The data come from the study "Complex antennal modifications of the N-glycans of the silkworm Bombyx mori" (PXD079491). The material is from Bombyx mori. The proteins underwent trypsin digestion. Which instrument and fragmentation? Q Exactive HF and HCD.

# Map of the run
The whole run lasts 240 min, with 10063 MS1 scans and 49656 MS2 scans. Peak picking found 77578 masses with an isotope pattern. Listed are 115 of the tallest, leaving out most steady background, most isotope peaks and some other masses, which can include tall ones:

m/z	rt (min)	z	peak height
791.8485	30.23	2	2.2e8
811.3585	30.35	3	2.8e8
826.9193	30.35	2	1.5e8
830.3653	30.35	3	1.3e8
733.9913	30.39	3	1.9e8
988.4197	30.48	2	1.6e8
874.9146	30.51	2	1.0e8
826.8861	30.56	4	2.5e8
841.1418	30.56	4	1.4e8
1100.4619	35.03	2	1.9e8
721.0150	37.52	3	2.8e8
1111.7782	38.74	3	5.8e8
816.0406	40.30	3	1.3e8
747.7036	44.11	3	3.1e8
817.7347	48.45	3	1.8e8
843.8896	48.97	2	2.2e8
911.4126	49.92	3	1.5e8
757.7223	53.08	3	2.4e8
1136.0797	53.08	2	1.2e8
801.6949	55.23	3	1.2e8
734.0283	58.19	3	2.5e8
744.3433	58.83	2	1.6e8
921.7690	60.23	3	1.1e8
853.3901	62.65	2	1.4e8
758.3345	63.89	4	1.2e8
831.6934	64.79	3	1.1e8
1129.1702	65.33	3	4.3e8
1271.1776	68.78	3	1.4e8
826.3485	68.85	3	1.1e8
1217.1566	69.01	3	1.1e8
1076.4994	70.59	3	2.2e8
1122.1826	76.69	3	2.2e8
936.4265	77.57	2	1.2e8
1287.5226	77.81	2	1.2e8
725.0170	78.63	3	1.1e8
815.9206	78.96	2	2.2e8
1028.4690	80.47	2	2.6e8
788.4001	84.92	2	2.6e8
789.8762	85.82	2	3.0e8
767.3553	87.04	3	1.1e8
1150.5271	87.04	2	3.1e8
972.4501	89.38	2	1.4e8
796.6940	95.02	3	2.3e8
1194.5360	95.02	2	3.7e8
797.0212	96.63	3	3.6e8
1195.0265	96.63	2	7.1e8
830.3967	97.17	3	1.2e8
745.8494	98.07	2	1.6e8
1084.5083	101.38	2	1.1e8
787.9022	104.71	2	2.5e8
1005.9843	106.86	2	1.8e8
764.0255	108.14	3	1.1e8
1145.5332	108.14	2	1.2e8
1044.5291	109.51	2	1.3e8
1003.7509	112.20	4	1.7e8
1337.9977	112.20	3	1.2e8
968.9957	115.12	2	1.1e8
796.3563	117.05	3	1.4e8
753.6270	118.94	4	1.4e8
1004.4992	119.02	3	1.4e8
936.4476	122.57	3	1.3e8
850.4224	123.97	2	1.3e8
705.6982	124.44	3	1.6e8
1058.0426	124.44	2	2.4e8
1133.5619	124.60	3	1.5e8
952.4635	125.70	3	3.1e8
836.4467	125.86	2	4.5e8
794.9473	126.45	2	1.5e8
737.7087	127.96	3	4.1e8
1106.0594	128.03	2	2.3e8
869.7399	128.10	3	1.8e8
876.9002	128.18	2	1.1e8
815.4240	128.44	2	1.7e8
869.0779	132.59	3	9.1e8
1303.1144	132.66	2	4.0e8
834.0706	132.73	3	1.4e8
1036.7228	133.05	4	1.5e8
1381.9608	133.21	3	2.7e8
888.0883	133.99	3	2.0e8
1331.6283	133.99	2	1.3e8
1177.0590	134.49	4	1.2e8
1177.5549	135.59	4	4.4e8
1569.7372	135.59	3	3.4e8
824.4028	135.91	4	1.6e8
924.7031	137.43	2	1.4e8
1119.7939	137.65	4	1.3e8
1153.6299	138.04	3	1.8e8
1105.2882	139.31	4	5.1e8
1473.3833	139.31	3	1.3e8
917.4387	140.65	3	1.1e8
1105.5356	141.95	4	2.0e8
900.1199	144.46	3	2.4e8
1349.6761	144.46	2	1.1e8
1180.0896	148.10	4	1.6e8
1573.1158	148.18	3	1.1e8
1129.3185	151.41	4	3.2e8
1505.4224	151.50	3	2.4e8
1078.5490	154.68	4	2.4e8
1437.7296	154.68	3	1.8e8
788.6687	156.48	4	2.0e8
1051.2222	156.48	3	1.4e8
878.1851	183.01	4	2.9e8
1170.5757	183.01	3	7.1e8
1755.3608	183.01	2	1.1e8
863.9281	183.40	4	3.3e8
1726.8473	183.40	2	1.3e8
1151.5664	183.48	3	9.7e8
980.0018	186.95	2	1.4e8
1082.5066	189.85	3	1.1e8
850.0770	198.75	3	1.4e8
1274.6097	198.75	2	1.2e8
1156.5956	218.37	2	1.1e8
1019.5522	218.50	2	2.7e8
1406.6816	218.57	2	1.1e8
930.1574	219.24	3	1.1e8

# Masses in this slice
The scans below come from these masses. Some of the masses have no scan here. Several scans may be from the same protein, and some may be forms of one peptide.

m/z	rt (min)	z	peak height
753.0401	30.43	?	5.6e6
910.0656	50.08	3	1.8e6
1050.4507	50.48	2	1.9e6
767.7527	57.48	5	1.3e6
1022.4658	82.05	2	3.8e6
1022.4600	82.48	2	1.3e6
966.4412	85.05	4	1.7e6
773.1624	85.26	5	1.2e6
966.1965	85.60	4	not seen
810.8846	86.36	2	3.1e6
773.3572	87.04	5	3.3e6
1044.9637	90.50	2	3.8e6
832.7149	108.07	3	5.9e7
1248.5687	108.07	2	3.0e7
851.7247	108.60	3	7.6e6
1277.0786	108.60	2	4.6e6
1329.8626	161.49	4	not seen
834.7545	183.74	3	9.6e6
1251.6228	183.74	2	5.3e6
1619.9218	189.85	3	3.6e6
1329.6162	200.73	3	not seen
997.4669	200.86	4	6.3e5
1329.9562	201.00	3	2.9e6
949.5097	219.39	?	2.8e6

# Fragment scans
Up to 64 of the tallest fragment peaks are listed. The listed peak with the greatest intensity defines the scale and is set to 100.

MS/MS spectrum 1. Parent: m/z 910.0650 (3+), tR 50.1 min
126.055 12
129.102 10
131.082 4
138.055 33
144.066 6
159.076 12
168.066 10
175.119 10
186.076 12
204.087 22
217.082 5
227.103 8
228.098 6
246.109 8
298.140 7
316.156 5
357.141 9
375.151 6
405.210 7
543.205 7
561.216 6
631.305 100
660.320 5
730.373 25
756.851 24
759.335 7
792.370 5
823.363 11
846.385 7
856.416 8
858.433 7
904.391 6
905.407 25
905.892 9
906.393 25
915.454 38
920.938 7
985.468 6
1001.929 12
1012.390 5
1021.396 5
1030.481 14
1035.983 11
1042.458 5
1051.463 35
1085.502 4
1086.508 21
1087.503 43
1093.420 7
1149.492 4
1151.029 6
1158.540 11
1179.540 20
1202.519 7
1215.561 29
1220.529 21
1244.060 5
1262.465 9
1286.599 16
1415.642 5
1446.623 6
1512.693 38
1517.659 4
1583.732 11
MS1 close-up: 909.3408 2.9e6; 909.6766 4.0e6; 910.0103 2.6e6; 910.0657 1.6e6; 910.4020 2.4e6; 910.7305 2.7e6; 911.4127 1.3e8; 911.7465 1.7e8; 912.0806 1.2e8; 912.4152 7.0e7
Peptide call: ENNNSASSDHTDSTALSDTSHGPVER (40%); else ESAYGSSSHSTPVKGTC(+57.02)SDSHTDSSR with an M+1 precursor (20%); else SESVEIGNTNC(+57.02)EVNSEENESRSTR with an M+1 precursor (5%)
The evidence is split between these peptides.
From: Fibronectin type-III domain-containing protein (A0A8R2GA49), if the peptide is right
Matched peaks, assuming the first:
175.119 → y1
904.391 → p-NH3+++
905.407 → y17++
1085.502 → y21++

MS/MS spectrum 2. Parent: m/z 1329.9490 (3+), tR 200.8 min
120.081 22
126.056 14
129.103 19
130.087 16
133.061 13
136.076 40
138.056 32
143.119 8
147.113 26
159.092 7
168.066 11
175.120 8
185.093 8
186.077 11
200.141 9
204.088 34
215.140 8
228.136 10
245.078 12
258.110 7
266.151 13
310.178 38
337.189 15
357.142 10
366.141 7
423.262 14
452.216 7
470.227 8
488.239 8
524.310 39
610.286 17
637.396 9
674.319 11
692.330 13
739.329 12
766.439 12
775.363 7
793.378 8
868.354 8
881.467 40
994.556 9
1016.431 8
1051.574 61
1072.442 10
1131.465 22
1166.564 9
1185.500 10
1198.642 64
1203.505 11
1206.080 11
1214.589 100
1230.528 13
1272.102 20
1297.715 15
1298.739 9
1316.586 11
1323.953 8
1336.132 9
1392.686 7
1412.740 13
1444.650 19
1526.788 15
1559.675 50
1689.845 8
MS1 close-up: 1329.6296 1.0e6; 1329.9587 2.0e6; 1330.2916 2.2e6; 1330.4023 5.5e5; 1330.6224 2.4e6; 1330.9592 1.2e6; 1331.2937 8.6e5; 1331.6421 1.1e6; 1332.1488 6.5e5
Peptide call: GDTTLGFTC(+57.02)SYLQDPPAASADEYNDVFGIDEITLYK with an M+1 precursor (99%)
From: Mitochondrial matrix protein p33 (692953, Q2F5P6)
Matched peaks:
120.081 → Imm-F
129.103 → y1-H2O
130.087 → y1-NH3
136.076 → Imm-Y
147.113 → y1
215.140 → internal TL
245.078 → internal DE
266.151 → internal PPA
310.178 → y2
337.189 → internal PPAA
357.142 → b4-H2O
423.262 → y3
470.227 → b5-H2O
488.239 → b5
524.310 → y4
637.396 → y5
674.319 → b7-H2O
692.330 → b7
766.439 → y6
775.363 → b8-H2O
793.378 → b8
881.467 → y7
994.556 → y8
1051.574 → y9
1185.500 → b11-H2O
1198.642 → y10
1203.505 → b11
1206.080 → y22-NH3++
1214.589 → y22++
1272.102 → y23++
1297.715 → y11
1316.586 → b12
1323.953 → p-NH3+++
1336.132 → y24++
1392.686 → y25++
1412.740 → y12
1444.650 → b13
1526.788 → y13
1559.675 → b14
1689.845 → y14

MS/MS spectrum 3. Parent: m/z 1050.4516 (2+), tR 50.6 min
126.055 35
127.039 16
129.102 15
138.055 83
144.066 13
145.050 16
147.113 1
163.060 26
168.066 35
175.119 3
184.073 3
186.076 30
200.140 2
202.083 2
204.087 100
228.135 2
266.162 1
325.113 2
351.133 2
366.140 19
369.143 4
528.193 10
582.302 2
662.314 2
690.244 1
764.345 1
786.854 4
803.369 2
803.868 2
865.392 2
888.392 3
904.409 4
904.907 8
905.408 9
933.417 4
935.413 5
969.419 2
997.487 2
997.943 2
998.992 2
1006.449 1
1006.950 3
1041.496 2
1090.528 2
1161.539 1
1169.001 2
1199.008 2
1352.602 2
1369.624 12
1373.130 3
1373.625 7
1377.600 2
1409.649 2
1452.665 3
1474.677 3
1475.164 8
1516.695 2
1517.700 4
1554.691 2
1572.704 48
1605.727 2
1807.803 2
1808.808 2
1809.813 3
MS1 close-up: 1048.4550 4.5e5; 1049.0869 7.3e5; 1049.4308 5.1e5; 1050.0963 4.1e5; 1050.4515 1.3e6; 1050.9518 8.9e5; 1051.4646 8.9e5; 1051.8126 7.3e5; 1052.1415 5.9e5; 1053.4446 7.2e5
Peptide call: SNYETLTADNN(+730.26)K (90%)
From: Fibronectin type-III domain-containing protein (A0A8R2GA49)
Matched peaks:
129.102 → y1-H2O
138.055 → HexNAc fragment
144.066 → HexNAc fragment
147.113 → y1
168.066 → HexNAc-2H2O
184.073 → b2-H2O
186.076 → HexNAc-H2O
202.083 → b2
204.087 → HexNAc
366.140 → HexHexNAc
528.193 → Hex2HexNAc
662.314 → y6
786.854 → Y1++
888.392 → Y2++
969.419 → Y3++
1369.624 → Y0
1572.704 → Y1

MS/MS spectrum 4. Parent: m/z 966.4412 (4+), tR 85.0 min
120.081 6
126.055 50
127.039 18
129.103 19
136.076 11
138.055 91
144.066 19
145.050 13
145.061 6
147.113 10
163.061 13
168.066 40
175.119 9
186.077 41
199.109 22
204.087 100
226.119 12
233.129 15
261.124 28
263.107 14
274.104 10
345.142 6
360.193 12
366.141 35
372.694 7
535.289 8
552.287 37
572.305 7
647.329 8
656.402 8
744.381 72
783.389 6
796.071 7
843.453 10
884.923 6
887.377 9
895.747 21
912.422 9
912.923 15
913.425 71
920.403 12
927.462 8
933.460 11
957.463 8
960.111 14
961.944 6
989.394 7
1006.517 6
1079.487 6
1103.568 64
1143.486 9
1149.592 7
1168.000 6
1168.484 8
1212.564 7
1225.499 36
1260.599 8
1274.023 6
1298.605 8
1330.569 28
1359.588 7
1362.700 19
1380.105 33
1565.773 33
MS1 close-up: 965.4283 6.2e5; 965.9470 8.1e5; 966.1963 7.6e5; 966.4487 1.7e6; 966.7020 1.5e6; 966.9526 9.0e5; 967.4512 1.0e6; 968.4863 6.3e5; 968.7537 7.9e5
Peptide call: SGEAQGIAQNHGNNEDDDRNPDDPLVPYVPPHEHK with an M+1 precursor (90%)
From: eIF-4F 25 kDa subunit (100037428, A1YVX3)
Matched peaks:
129.103 → y1-H2O
136.076 → Imm-Y
145.061 → b2
147.113 → y1
274.104 → b3
345.142 → b4
360.193 → internal VPY
372.694 → y6++
552.287 → y9++
647.329 → y5
744.381 → y6
843.453 → y7
887.377 → b25+++
920.403 → b26+++
927.462 → y16++
961.944 → p-NH3++++
1006.517 → y8
1103.568 → y9
1225.499 → b23++
1274.023 → b24++
1330.569 → b25++
1380.105 → b26++

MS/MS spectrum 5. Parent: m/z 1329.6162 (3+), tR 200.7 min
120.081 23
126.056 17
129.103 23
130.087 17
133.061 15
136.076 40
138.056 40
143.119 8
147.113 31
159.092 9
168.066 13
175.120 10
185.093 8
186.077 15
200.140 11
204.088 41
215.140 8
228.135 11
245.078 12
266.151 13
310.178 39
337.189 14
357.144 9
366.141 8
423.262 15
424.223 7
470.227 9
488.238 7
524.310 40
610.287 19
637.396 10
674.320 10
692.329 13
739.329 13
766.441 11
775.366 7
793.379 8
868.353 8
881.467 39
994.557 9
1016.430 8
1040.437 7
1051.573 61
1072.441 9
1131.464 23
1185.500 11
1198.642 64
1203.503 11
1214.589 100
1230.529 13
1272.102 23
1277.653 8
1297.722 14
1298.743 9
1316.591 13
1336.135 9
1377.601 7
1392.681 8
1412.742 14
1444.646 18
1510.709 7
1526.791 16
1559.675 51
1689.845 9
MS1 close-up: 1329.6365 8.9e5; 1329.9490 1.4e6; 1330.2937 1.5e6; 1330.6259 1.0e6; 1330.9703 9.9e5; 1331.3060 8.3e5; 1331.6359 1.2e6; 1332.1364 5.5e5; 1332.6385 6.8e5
Peptide call: GDTTLGFTC(+57.02)SYLQDPPAASADEYNDVFGIDEITLYK (99%)
From: Mitochondrial matrix protein p33 (692953, Q2F5P6)
Matched peaks:
120.081 → Imm-F
129.103 → y1-H2O
130.087 → y1-NH3
136.076 → Imm-Y
147.113 → y1
215.140 → internal TL
245.078 → internal DE
266.151 → internal PPA
310.178 → y2
337.189 → internal PPAA
357.144 → b4-H2O
423.262 → y3
424.223 → internal PPAAS
470.227 → b5-H2O
488.238 → b5
524.310 → y4
637.396 → y5
674.320 → b7-H2O
692.329 → b7
766.441 → y6
775.366 → b8-H2O
793.379 → b8
881.467 → y7
994.557 → y8
1040.437 → b10
1051.573 → y9
1185.500 → b11-H2O
1198.642 → y10
1203.503 → b11
1214.589 → y22++
1272.102 → y23++
1297.722 → y11
1316.591 → b12
1336.135 → y24++
1392.681 → y25++
1412.742 → y12
1444.646 → b13
1526.791 → y13
1559.675 → b14
1689.845 → y14

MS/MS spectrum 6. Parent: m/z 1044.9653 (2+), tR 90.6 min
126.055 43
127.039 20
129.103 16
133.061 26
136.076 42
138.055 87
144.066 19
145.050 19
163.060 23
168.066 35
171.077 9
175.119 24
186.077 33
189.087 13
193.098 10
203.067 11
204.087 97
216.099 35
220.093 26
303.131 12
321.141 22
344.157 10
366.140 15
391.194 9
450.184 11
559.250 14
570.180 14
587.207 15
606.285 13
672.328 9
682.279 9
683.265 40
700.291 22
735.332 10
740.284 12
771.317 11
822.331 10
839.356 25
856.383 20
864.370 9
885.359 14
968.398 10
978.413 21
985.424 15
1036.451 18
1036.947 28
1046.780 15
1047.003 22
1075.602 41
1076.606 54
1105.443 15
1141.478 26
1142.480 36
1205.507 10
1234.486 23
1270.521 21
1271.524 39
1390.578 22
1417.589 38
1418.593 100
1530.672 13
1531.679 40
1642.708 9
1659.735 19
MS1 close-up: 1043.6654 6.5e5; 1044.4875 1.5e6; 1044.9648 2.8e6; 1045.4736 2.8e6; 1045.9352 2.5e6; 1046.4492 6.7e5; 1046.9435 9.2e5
Peptide call: TNSQQIFEYNEESQSER (99%)
From: HIG1 domain-containing protein (101741702, A0A8R1WF41)
Matched peaks:
136.076 → Imm-Y
175.119 → y1
216.099 → b2
303.131 → b3
344.157 → internal SQQ
391.194 → y3
559.250 → b5
606.285 → y5
672.328 → b6
700.291 → y11-H2O++
735.332 → y6
864.370 → y7
978.413 → y8
985.424 → y16-H2O++
1036.451 → p-NH3++
1036.947 → p-NH3++ iso1
1141.478 → y9
1142.480 → y9 iso1
1270.521 → y10
1417.589 → y11
1530.672 → y12

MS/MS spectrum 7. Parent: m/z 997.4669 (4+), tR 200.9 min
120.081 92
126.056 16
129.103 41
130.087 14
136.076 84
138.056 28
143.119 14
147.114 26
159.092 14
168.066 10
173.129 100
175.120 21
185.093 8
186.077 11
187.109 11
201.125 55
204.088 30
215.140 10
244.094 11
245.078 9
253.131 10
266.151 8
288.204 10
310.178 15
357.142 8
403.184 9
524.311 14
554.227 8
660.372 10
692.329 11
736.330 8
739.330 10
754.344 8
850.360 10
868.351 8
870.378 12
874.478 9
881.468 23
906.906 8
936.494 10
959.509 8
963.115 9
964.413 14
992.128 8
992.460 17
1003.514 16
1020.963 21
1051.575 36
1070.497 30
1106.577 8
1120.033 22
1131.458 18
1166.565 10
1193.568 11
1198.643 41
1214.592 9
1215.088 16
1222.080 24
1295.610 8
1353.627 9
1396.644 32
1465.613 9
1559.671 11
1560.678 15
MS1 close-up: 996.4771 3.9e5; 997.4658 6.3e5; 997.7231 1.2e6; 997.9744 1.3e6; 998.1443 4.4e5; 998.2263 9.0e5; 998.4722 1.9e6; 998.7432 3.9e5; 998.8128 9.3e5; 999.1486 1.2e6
The same neutral mass as scan 5, in a different charge state and at about the same time. The peaks in common include scan 5's b14, y1, y2, y4, y7, y9, y10 and y22++.
Peptide call: GDTTLGFTC(+57.02)SYLQDPPAASADEYNDVFGIDEITLYK (60%)
From: Mitochondrial matrix protein p33 (692953, Q2F5P6), if the peptide is right
Matched peaks:
120.081 → Imm-F
129.103 → y1-H2O
130.087 → y1-NH3
136.076 → Imm-Y
147.114 → y1
266.151 → internal PPA
310.178 → y2
357.142 → b4-H2O
524.311 → y4
692.329 → b7
881.468 → y7
1051.575 → y9
1198.643 → y10
1214.592 → y22++
1215.088 → y22++ iso1
1559.671 → b14
1560.678 → b14 iso1
Probable second peptide in the scan: TVSDFGFVVLDIAYTQNHDSGEYVC(+57.02)R/3 at m/z 998.13, with y1 175.120, b2 201.125, b4 403.184, b7 754.344, y7 870.378, y12 1465.613

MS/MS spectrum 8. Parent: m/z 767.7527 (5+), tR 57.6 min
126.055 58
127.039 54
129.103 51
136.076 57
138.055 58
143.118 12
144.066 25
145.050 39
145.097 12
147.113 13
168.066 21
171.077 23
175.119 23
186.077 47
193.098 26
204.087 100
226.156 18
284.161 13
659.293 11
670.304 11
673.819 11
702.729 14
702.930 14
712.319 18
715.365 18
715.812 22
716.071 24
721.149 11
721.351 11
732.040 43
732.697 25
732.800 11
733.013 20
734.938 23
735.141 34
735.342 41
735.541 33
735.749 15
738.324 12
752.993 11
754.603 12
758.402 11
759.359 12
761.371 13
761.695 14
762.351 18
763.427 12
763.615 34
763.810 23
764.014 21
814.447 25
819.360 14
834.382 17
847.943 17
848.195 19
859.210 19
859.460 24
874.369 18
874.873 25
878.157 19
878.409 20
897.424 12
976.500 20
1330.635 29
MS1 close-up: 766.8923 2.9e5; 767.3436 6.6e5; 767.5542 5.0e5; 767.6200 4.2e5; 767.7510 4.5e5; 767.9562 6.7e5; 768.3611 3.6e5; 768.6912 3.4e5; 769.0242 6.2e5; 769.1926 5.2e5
Peptide call: unknown

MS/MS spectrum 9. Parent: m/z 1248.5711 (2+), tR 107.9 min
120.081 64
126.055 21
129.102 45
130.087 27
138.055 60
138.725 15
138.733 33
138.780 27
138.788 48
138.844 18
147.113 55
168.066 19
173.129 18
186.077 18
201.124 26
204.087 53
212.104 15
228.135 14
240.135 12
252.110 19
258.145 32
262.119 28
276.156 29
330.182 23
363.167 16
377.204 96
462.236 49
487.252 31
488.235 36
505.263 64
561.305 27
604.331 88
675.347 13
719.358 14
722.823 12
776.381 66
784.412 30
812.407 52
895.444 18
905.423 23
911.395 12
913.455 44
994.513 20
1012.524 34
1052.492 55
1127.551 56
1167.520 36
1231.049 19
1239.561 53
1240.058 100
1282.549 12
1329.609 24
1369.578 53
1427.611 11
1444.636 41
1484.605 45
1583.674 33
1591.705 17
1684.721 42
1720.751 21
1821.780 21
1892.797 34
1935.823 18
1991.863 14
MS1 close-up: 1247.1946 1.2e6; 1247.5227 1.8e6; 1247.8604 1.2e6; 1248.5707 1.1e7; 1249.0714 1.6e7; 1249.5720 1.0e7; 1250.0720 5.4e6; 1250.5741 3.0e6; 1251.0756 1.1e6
Peptide call: VTFNVNHTVDSDDFEGDVQTEK (99%)
From: Mitochondrial matrix protein p33 (692953, Q2F5P6)
Matched peaks:
120.081 → Imm-F
129.102 → y1-H2O
130.087 → y1-NH3
147.113 → y1
173.129 → a2
201.124 → b2
228.135 → internal VQ
252.110 → internal NH
258.145 → y2-H2O
262.119 → internal FN
276.156 → y2
330.182 → b3-H2O
363.167 → internal TFN
377.204 → y3
462.236 → b4
487.252 → y4-H2O
488.235 → y4-NH3
505.263 → y4
561.305 → b5
604.331 → y5
675.347 → b6
719.358 → y6
722.823 → b13++
776.381 → y7
784.412 → a7
812.407 → b7
895.444 → b8-H2O
905.423 → y8
911.395 → y16++
913.455 → b8
994.513 → b9-H2O
1012.524 → b9
1052.492 → y9
1127.551 → b10
1167.520 → y10
1239.561 → p-H2O++
1240.058 → p-NH3++
1282.549 → y11
1329.609 → b12
1369.578 → y12
1427.611 → b13-NH3
1444.636 → b13
1484.605 → y13
1583.674 → y14
1591.705 → b14
1684.721 → y15
1720.751 → b15
1821.780 → y16
1892.797 → b17
1935.823 → y17
1991.863 → b18

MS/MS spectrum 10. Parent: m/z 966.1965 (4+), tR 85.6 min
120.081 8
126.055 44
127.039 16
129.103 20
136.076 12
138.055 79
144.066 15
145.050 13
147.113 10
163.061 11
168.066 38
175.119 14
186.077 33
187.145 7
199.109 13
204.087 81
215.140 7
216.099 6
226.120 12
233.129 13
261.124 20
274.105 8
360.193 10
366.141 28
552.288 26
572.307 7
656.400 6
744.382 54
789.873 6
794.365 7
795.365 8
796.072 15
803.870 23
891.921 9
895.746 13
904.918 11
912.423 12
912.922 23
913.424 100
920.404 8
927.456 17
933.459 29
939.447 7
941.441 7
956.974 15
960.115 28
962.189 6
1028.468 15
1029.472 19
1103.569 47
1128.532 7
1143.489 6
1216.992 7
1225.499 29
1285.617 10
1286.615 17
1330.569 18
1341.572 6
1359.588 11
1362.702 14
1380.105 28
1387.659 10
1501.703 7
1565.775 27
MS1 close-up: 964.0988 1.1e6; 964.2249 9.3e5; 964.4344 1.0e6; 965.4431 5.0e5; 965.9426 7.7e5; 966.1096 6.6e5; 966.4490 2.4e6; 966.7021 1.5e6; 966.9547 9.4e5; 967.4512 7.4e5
Peptide call: SGEAQGIAQNHGNNEDDDRNPDDPLVPYVPPHEHK (60%)
From: eIF-4F 25 kDa subunit (100037428, A1YVX3), if the peptide is right
Matched peaks:
129.103 → y1-H2O
136.076 → Imm-Y
147.113 → y1
274.105 → b3
360.193 → internal VPY
552.288 → y9++
744.382 → y6
920.404 → b26+++
1103.569 → y9
1216.992 → b23-NH3++
1225.499 → b23++
1330.569 → b25++
1380.105 → b26++

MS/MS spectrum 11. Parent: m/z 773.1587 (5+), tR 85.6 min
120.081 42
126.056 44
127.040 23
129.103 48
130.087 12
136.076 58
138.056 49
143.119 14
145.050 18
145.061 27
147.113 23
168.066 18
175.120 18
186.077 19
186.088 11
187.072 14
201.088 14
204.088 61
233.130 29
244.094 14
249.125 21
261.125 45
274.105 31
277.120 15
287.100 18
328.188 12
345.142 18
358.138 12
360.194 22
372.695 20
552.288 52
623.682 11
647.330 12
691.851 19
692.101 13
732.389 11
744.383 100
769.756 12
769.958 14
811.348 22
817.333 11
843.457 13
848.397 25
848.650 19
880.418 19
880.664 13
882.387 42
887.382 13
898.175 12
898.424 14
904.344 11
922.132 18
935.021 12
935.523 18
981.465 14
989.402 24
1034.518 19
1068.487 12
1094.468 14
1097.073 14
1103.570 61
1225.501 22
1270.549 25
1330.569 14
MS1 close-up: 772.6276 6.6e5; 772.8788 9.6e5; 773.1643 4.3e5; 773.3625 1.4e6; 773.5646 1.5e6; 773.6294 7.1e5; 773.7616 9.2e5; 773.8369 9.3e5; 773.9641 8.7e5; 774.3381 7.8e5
Peptide call: SGEAQGIAQNHGNNEDDDRNPDDPLVPYVPPHEHK (90%)
From: eIF-4F 25 kDa subunit (100037428, A1YVX3)
Matched peaks:
129.103 → y1-H2O
130.087 → y1-NH3
136.076 → Imm-Y
145.061 → b2
147.113 → y1
274.105 → b3
345.142 → b4
358.138 → internal NNE
360.194 → internal VPY
372.695 → y6++
552.288 → y9++
647.330 → y5
744.383 → y6
769.756 → p-NH3^5
769.958 → p-NH3^5 iso1
817.333 → b23+++
843.457 → y7
887.382 → b25+++
1103.570 → y9
1225.501 → b23++
1330.569 → b25++

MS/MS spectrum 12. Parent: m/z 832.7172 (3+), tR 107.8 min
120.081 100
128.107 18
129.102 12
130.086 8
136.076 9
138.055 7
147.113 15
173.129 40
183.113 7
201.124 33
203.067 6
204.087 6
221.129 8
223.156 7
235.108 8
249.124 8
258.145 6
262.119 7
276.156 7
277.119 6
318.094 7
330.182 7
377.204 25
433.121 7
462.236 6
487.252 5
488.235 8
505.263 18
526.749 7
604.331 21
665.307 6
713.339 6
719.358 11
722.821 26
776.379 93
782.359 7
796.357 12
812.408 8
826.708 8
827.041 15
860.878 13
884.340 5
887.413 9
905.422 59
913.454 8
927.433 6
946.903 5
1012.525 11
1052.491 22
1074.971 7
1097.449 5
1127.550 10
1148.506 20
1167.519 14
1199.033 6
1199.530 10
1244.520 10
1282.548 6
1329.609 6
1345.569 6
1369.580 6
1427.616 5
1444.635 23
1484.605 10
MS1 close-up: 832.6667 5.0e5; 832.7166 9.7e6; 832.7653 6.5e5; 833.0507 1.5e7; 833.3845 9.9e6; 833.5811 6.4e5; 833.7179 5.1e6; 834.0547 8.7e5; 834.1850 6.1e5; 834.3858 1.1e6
The same neutral mass as scan 9, at another charge and at about the same time. Shared peaks include scan 9's y6, y7, y8, y9, y10, y11, y12 and y13.
Peptide call: VTFNVNHTVDSDDFEGDVQTEK (99%)
From: Mitochondrial matrix protein p33 (692953, Q2F5P6)
Matched peaks:
120.081 → Imm-F
129.102 → y1-H2O
130.086 → y1-NH3
147.113 → y1
173.129 → a2
183.113 → b2-H2O
201.124 → b2
203.067 → internal DS
221.129 → internal TF-CO
249.124 → internal TF
258.145 → y2-H2O
262.119 → internal FN
276.156 → y2
277.119 → internal FE
318.094 → internal DSD
330.182 → b3-H2O
377.204 → y3
433.121 → internal DSDD
462.236 → b4
487.252 → y4-H2O
488.235 → y4-NH3
505.263 → y4
526.749 → y9++
604.331 → y5
665.307 → b12++
719.358 → y6
722.821 → b13++
776.379 → y7
796.357 → b14++
812.408 → b7
826.708 → p-H2O+++
827.041 → p-NH3+++
860.878 → b15++
887.413 → y8-H2O
905.422 → y8
913.454 → b8
946.903 → b17++
1012.525 → b9
1052.491 → y9
1074.971 → y19++
1127.550 → b10
1148.506 → y20++
1167.519 → y10
1199.033 → y21++
1199.530 → y21++ iso1
1282.548 → y11
1329.609 → b12
1369.580 → y12
1427.616 → b13-NH3
1444.635 → b13
1484.605 → y13

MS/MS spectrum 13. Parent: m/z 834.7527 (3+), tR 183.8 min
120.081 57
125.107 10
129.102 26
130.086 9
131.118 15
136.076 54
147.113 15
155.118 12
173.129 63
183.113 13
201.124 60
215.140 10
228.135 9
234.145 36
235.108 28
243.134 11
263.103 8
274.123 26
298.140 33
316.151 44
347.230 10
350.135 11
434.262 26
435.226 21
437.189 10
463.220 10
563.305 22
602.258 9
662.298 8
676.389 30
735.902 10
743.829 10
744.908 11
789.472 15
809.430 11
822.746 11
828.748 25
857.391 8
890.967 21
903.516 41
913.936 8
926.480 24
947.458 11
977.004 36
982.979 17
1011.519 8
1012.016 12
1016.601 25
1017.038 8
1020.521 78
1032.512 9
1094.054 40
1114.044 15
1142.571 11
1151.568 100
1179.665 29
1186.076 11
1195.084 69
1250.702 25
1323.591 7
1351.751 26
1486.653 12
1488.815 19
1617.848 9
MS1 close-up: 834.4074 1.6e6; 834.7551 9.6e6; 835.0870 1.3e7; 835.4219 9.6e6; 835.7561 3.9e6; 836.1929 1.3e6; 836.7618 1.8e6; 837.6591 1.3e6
Peptide call: LSDFSTAYEHTAYINLLESISK (99%)
From: Mitochondrial matrix protein p33 (692953, Q2F5P6)
Matched peaks:
120.081 → Imm-F
129.102 → y1-H2O
130.086 → y1-NH3
136.076 → Imm-Y
147.113 → y1
173.129 → a2
183.113 → b2-H2O
201.124 → b2
215.140 → internal LE-CO
228.135 → internal IN
234.145 → y2
235.108 → internal FS
243.134 → internal LE
263.103 → internal DF
298.140 → b3-H2O
316.151 → b3
347.230 → y3
350.135 → internal SDF
434.262 → y4
435.226 → a4
463.220 → b4
563.305 → y5
662.298 → b12++
676.389 → y6
735.902 → y13-H2O++
743.829 → b13++
744.908 → y13++
789.472 → y7
809.430 → y14++
828.748 → p-H2O+++
857.391 → b15++
890.967 → y15++
903.516 → y8
913.936 → b16++
926.480 → y16++
977.004 → y17++
1011.519 → y18-H2O++
1012.016 → y18-NH3++
1016.601 → y9
1020.521 → y18++
1094.054 → y19++
1142.571 → y20-H2O++
1151.568 → y20++
1179.665 → y10
1186.076 → y21-H2O++
1195.084 → y21++
1250.702 → y11
1323.591 → b12
1351.751 → y12
1486.653 → b13
1488.815 → y13
1617.848 → y14

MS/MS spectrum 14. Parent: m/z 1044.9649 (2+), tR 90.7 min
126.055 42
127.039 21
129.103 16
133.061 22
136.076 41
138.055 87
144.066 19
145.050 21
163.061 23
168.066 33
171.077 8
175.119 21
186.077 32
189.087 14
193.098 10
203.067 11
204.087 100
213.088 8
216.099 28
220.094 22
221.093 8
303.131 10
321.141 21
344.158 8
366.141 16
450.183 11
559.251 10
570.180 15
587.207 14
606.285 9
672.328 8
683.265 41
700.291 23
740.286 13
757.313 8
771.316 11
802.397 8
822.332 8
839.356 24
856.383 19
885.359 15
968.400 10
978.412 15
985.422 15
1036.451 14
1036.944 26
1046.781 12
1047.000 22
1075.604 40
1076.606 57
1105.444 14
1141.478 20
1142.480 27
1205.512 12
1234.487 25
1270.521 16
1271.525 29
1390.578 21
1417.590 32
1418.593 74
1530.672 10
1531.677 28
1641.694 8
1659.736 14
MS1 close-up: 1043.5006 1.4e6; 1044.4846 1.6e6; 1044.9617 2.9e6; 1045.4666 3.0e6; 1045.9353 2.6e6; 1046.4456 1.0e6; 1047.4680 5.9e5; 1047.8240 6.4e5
Same precursor as scan 6 and at about the same time. Recurring here: that scan's b6, y1, y5, y8, y9, y10, y11 and y12.
Peptide call: TNSQQIFEYNEESQSER (99%)
From: HIG1 domain-containing protein (101741702, A0A8R1WF41)
Matched peaks:
136.076 → Imm-Y
175.119 → y1
216.099 → b2
303.131 → b3
344.158 → internal SQQ
559.251 → b5
606.285 → y5
672.328 → b6
700.291 → y11-H2O++
978.412 → y8
1036.451 → p-NH3++
1036.944 → p-NH3++ iso1
1141.478 → y9
1142.480 → y9 iso1
1270.521 → y10
1417.590 → y11
1530.672 → y12
1641.694 → y13-NH3

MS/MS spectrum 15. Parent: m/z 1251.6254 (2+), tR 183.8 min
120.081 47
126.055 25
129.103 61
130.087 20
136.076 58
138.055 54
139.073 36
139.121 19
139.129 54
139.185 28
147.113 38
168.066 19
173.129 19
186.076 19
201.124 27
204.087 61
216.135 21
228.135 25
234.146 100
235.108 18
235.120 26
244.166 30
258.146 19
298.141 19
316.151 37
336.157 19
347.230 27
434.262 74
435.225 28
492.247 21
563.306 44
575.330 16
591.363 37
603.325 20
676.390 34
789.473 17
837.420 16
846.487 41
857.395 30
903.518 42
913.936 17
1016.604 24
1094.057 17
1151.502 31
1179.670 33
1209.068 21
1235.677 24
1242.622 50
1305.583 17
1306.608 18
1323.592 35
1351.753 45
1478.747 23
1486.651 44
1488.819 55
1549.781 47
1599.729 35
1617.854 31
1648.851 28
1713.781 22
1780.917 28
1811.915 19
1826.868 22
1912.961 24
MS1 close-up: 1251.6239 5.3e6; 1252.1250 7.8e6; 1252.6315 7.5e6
The same neutral mass as scan 13, in a different charge state and at about the same time. Shared peaks include that scan's y7, y8, y9, y10, y12, y13, y14 and y19++.
Peptide call: LSDFSTAYEHTAYINLLESISK (99%)
From: Mitochondrial matrix protein p33 (692953, Q2F5P6)
Matched peaks:
120.081 → Imm-F
129.103 → y1-H2O
130.087 → y1-NH3
136.076 → Imm-Y
147.113 → y1
173.129 → a2
201.124 → b2
216.135 → y2-H2O
228.135 → internal IN
234.146 → y2
235.108 → internal FS
298.141 → b3-H2O
316.151 → b3
336.157 → internal FST
347.230 → y3
434.262 → y4
563.306 → y5
676.390 → y6
789.473 → y7
857.395 → b15++
903.518 → y8
913.936 → b16++
1016.604 → y9
1094.057 → y19++
1151.502 → b10
1179.670 → y10
1242.622 → p-H2O++
1305.583 → b12-H2O
1323.592 → b12
1351.753 → y12
1486.651 → b13
1488.819 → y13
1599.729 → b14
1617.854 → y14
1713.781 → b15
1780.917 → y15
1826.868 → b16

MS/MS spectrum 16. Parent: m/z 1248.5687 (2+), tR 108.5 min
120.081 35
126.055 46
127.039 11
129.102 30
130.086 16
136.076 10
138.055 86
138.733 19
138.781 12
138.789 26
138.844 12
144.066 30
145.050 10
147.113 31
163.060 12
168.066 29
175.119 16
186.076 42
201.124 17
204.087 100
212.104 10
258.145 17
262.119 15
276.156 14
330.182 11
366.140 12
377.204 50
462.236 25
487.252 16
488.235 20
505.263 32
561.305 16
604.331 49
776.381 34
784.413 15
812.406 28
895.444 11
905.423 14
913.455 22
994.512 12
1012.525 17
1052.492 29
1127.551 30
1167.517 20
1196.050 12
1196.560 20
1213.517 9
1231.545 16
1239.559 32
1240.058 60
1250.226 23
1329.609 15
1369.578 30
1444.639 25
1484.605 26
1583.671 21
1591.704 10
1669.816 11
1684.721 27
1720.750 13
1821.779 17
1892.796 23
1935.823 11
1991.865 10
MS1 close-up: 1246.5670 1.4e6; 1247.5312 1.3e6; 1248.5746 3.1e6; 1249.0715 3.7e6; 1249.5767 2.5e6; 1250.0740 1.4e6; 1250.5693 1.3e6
Same precursor as scan 9. Recurring here: scan 9's y9, y10, y12, y13, y14, y15, y16 and y17.
Peptide call: VTFNVNHTVDSDDFEGDVQTEK (99%)
From: Mitochondrial matrix protein p33 (692953, Q2F5P6)
Matched peaks:
120.081 → Imm-F
129.102 → y1-H2O
130.086 → y1-NH3
147.113 → y1
201.124 → b2
258.145 → y2-H2O
262.119 → internal FN
276.156 → y2
330.182 → b3-H2O
377.204 → y3
462.236 → b4
487.252 → y4-H2O
488.235 → y4-NH3
505.263 → y4
561.305 → b5
604.331 → y5
776.381 → y7
784.413 → a7
812.406 → b7
895.444 → b8-H2O
905.423 → y8
913.455 → b8
994.512 → b9-H2O
1012.525 → b9
1052.492 → y9
1127.551 → b10
1167.517 → y10
1239.559 → p-H2O++
1240.058 → p-NH3++
1329.609 → b12
1369.578 → y12
1444.639 → b13
1484.605 → y13
1583.671 → y14
1591.704 → b14
1684.721 → y15
1720.750 → b15
1821.779 → y16
1892.796 → b17
1935.823 → y17
1991.865 → b18

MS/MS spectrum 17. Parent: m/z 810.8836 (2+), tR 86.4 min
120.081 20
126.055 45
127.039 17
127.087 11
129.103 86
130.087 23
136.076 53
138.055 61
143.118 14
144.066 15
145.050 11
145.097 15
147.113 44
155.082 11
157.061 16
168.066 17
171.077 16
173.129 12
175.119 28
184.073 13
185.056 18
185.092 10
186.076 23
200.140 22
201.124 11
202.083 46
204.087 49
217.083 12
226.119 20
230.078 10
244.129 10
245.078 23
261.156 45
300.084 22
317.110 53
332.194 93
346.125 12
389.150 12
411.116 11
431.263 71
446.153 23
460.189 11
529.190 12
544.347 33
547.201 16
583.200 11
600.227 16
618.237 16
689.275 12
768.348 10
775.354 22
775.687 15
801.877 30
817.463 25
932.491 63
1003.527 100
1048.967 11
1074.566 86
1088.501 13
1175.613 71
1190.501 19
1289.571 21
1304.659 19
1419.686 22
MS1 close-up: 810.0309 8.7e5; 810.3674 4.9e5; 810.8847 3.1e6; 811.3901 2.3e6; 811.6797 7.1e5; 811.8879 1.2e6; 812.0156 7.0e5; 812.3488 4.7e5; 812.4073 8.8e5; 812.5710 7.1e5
Peptide call: SNDETAADC(+57.02)IIVANK (99%)
From: Double-stranded RNA-binding zinc finger protein JAZ (692886, Q2F5Z3)
Matched peaks:
129.103 → y1-H2O
130.087 → y1-NH3
147.113 → y1
184.073 → b2-H2O
185.056 → b2-NH3
202.083 → b2
217.083 → internal DE-CO
230.078 → internal ND
244.129 → y2-NH3
245.078 → internal DE
261.156 → y2
300.084 → b3-NH3
317.110 → b3
332.194 → y3
346.125 → internal DET
389.150 → internal DC(+57.02)I
431.263 → y4
446.153 → b4
460.189 → internal ADC(+57.02)I
529.190 → b5-H2O
544.347 → y5
547.201 → b5
600.227 → b6-H2O
618.237 → b6
689.275 → b7
801.877 → p-H2O++
817.463 → y7
932.491 → y8
1003.527 → y9
1074.566 → y10
1175.613 → y11
1190.501 → b11
1289.571 → b12
1304.659 → y12
1419.686 → y13

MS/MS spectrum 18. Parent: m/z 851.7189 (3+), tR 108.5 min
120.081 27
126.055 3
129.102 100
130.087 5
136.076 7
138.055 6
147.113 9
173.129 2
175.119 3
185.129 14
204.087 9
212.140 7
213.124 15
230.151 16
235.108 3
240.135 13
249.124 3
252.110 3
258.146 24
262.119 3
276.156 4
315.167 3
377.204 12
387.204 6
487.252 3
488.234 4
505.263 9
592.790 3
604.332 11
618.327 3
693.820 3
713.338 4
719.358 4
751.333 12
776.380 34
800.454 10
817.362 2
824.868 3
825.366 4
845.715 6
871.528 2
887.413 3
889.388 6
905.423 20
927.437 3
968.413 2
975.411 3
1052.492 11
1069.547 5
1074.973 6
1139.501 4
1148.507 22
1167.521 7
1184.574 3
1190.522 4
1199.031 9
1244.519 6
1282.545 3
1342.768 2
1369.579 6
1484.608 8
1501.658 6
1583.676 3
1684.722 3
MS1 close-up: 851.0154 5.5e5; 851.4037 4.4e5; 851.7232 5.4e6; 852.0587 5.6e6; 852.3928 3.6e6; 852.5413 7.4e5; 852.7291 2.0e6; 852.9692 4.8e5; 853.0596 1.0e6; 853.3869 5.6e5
Against scan 12, this peptide measures about 57.01 Da heavier. Shared peaks include that scan's y9, y10, y11, y12, y13, y19++, y20++ and y21++. Moved by the same mass, divided by the ion's charge: that scan's b9 to 1069.547, b10 to 1184.574, b12++ to 693.820, b13 to 1501.658, b13++ to 751.333.
Peptide call: (+57.02)-VTFNVNHTVDSDDFEGDVQTEK (60%)
From: Mitochondrial matrix protein p33 (692953, Q2F5P6), if the peptide is right
Matched peaks:
120.081 → Imm-F
129.102 → a1
130.087 → y1-NH3
147.113 → y1
230.151 → a2
240.135 → b2-H2O
249.124 → internal TF
252.110 → internal NH
258.146 → b2
262.119 → internal FN
276.156 → y2
377.204 → y3
387.204 → b3-H2O
487.252 → y4-H2O
488.234 → y4-NH3
505.263 → y4
592.790 → b10++
604.332 → y5
618.327 → b5
693.820 → b12++
719.358 → y6
751.333 → b13++
776.380 → y7
824.868 → b14++
825.366 → b14++ iso1
845.715 → p-H2O+++
887.413 → y8-H2O
889.388 → b15++
905.423 → y8
968.413 → y17++
975.411 → b17++
1052.492 → y9
1069.547 → b9
1074.973 → y19++
1139.501 → b20++
1148.507 → y20++
1167.521 → y10
1184.574 → b10
1190.522 → y21-NH3++
1199.031 → y21++
1282.545 → y11
1369.579 → y12
1484.608 → y13
1501.658 → b13
1583.676 → y14
1684.722 → y15

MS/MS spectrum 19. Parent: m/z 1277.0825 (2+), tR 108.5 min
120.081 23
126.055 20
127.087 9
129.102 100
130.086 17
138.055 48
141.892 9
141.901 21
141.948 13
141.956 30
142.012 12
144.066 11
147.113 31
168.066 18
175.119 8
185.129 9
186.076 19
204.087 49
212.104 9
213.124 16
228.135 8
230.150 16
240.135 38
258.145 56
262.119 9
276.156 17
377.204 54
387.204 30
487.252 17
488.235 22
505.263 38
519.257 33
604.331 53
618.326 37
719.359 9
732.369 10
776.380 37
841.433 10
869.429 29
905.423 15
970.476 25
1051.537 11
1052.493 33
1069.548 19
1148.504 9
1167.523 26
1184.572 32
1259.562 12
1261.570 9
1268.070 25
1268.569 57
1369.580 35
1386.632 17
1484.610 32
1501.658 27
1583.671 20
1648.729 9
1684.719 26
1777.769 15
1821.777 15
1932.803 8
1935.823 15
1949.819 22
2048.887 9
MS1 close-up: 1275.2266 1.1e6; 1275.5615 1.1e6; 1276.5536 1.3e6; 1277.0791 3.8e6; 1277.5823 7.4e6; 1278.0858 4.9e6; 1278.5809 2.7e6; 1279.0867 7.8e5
Compared with scan 12, this peptide measures about 57.02 Da heavier. The peaks in common include scan 12's y6, y7, y8, y9, y10, y12, y13 and y20++. Shifted by that mass: scan 12's b2 to 258.145, b4 to 519.257, b7 to 869.429, b8 to 970.476, b9 to 1069.548.
Peptide call: (+57.02)-VTFNVNHTVDSDDFEGDVQTEK (55%)
From: Mitochondrial matrix protein p33 (692953, Q2F5P6), if the peptide is right
Matched peaks:
120.081 → Imm-F
129.102 → a1
130.086 → y1-NH3
147.113 → y1
228.135 → internal VQ
230.150 → a2
240.135 → b2-H2O
258.145 → b2
262.119 → internal FN
276.156 → y2
377.204 → y3
387.204 → b3-H2O
487.252 → y4-H2O
488.235 → y4-NH3
505.263 → y4
519.257 → b4
604.331 → y5
618.326 → b5
719.359 → y6
732.369 → b6
776.380 → y7
841.433 → a7
869.429 → b7
905.423 → y8
970.476 → b8
1051.537 → b9-H2O
1052.493 → y9
1069.548 → b9
1148.504 → y20++
1167.523 → y10
1184.572 → b10
1268.070 → p-H2O++
1268.569 → p-NH3++
1369.580 → y12
1386.632 → b12
1484.610 → y13
1501.658 → b13
1583.671 → y14
1648.729 → b14
1684.719 → y15
1777.769 → b15
1821.777 → y16
1932.803 → b17-NH3
1935.823 → y17
1949.819 → b17
2048.887 → b18

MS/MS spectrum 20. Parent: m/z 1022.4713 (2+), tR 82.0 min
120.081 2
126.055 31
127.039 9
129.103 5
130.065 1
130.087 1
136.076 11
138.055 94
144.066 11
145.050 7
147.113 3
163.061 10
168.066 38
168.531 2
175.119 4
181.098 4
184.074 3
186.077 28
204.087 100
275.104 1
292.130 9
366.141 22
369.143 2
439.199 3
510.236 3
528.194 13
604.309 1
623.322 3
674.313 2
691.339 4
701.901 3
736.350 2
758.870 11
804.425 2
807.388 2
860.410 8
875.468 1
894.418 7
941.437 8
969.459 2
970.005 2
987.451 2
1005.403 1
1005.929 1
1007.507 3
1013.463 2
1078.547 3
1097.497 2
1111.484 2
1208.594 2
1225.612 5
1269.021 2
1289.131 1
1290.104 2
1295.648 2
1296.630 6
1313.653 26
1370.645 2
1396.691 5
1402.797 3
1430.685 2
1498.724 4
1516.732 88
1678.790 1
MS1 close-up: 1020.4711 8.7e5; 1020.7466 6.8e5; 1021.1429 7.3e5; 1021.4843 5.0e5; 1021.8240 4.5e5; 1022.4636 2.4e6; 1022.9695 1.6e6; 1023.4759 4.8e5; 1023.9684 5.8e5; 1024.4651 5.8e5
Peptide call: YQFAISANNGTK, glycosylated (about 730 Da of glycan, composition uncertain) (90%)
From: Fibronectin type-III domain-containing protein (A0A8R2GA49)
Matched peaks:
120.081 → Imm-F
129.103 → y1-H2O
130.087 → y1-NH3
136.076 → Imm-Y
138.055 → HexNAc fragment
144.066 → HexNAc fragment
147.113 → y1
168.066 → HexNAc-2H2O
186.077 → HexNAc-H2O
204.087 → HexNAc
275.104 → b2-NH3
292.130 → b2
366.141 → HexHexNAc
439.199 → b3
510.236 → b4
528.194 → Hex2HexNAc
604.309 → y6
623.322 → b5
674.313 → y7-NH3
691.339 → y7
758.870 → Y1++
804.425 → y8
860.410 → Y2++
875.468 → y9
941.437 → Y3++
1313.653 → Y0
1516.732 → Y1

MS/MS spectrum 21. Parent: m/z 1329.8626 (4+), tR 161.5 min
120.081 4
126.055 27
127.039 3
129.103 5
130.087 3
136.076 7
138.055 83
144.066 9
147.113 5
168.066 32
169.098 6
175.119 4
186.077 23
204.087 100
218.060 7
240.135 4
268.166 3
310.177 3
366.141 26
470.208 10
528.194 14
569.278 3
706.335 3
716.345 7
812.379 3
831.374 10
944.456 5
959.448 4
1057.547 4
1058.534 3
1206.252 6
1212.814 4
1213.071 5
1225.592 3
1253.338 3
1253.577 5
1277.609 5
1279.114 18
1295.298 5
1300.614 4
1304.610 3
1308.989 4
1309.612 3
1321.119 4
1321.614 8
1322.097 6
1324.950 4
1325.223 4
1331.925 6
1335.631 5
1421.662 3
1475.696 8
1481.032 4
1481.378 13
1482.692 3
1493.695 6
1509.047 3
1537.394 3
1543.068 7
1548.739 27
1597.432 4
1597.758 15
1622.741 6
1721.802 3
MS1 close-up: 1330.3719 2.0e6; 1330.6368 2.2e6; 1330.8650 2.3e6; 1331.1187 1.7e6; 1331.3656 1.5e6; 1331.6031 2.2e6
Peptide call: not identified

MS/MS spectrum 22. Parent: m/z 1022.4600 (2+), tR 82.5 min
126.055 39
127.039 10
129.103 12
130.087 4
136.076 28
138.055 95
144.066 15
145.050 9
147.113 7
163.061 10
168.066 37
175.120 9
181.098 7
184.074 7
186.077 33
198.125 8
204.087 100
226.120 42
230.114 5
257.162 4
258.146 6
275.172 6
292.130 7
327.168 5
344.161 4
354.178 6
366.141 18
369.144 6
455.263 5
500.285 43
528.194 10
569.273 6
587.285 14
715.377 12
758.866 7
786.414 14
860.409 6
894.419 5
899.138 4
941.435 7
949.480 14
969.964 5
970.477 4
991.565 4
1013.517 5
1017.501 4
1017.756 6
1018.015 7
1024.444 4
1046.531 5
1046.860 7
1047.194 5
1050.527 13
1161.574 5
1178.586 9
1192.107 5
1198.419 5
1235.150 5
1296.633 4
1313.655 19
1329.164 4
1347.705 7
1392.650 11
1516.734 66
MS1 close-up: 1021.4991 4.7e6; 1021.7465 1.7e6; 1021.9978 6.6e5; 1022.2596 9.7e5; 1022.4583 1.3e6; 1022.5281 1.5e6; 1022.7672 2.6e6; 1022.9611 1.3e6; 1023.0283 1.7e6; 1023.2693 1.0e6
Peptide call: no reliable match

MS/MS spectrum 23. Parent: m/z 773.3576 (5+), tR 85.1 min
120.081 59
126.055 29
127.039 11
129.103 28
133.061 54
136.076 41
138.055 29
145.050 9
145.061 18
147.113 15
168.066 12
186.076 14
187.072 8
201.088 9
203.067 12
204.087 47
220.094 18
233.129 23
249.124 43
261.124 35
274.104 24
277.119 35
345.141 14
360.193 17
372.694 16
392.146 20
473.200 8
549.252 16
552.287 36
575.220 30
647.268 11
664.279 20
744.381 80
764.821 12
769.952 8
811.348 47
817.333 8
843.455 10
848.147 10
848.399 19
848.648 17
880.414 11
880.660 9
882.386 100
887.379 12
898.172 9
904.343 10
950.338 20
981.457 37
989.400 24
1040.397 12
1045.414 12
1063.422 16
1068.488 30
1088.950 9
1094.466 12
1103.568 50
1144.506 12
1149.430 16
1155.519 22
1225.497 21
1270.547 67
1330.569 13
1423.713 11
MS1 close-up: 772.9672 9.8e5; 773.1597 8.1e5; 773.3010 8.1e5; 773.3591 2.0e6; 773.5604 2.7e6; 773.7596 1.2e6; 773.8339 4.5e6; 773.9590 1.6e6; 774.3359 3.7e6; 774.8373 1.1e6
Peptide call: SGEAQGIAQNHGNNEDDDRNPDDPLVPYVPPHEHK with an M+1 precursor (85%)
From: eIF-4F 25 kDa subunit (100037428, A1YVX3)
Matched peaks:
129.103 → y1-H2O
136.076 → Imm-Y
145.061 → b2
147.113 → y1
274.104 → b3
345.141 → b4
360.193 → internal VPY
372.694 → y6++
473.200 → b5
552.287 → y9++
744.381 → y6
817.333 → b23+++
843.455 → y7
887.379 → b25+++
1103.568 → y9
1225.497 → b23++
1330.569 → b25++

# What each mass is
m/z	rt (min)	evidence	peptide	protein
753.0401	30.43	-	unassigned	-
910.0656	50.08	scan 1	ENNNSASSDHTDSTALSDTSHGPVER (only a guess)	Fibronectin type-III domain-containing protein (A0A8R2GA49), if the peptide is right
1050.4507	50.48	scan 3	SNYETLTADNN(+730.26)K	Fibronectin type-III domain-containing protein (A0A8R2GA49)
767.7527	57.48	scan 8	unassigned	-
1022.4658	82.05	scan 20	YQFAISANNGTK with an N-glycan of about 730 Da, composition not settled	Fibronectin type-III domain-containing protein (A0A8R2GA49)
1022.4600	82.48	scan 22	unassigned	-
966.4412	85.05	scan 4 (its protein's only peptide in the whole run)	SGEAQGIAQNHGNNEDDDRNPDDPLVPYVPPHEHK with an M+1 precursor	eIF-4F 25 kDa subunit (A1YVX3) (rests on one peptide)
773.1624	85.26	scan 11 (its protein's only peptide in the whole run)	SGEAQGIAQNHGNNEDDDRNPDDPLVPYVPPHEHK	eIF-4F 25 kDa subunit (A1YVX3) (rests on one peptide)
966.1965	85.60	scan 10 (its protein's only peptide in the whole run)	SGEAQGIAQNHGNNEDDDRNPDDPLVPYVPPHEHK (uncertain)	eIF-4F 25 kDa subunit (A1YVX3), if the peptide is right (rests on one peptide)
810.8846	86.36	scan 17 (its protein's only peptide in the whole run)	SNDETAADC(+57.02)IIVANK	Double-stranded RNA-binding zinc finger protein JAZ (Q2F5Z3) (rests on one peptide)
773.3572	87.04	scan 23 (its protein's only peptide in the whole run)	SGEAQGIAQNHGNNEDDDRNPDDPLVPYVPPHEHK with an M+1 precursor	eIF-4F 25 kDa subunit (A1YVX3) (rests on one peptide)
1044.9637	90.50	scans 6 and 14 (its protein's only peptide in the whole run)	TNSQQIFEYNEESQSER	HIG1 domain-containing protein (A0A8R1WF41) (rests on one peptide)
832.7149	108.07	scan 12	VTFNVNHTVDSDDFEGDVQTEK	Mitochondrial matrix protein p33 (Q2F5P6)
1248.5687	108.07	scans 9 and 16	VTFNVNHTVDSDDFEGDVQTEK	Mitochondrial matrix protein p33 (Q2F5P6)
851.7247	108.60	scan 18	(+57.02)-VTFNVNHTVDSDDFEGDVQTEK (uncertain)	Mitochondrial matrix protein p33 (Q2F5P6), if the peptide is right
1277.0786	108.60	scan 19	(+57.02)-VTFNVNHTVDSDDFEGDVQTEK (uncertain)	Mitochondrial matrix protein p33 (Q2F5P6), if the peptide is right
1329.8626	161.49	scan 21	unassigned	-
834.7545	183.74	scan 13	LSDFSTAYEHTAYINLLESISK	Mitochondrial matrix protein p33 (Q2F5P6)
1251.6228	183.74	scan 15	LSDFSTAYEHTAYINLLESISK	Mitochondrial matrix protein p33 (Q2F5P6)
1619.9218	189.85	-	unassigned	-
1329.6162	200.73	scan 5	GDTTLGFTC(+57.02)SYLQDPPAASADEYNDVFGIDEITLYK	Mitochondrial matrix protein p33 (Q2F5P6)
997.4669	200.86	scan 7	GDTTLGFTC(+57.02)SYLQDPPAASADEYNDVFGIDEITLYK (uncertain)	Mitochondrial matrix protein p33 (Q2F5P6), if the peptide is right
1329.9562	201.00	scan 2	GDTTLGFTC(+57.02)SYLQDPPAASADEYNDVFGIDEITLYK with an M+1 precursor	Mitochondrial matrix protein p33 (Q2F5P6)
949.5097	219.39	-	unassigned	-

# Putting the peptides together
- Scans 2, 5, 9, 12, 13, 15 and 16: 3 peptides of Mitochondrial matrix protein p33 (692953, Q2F5P6). These scans cover residues 146-167, 186-221 and 261-282 of its 287 residues. Scans 7, 18 and 19 may belong here too.
- Scans 3 and 20: 2 peptides of Fibronectin type-III domain-containing protein (A0A8R2GA49). These scans cover residues 395-406 and 518-529 of its 1254 residues. Scan 1 may belong here too.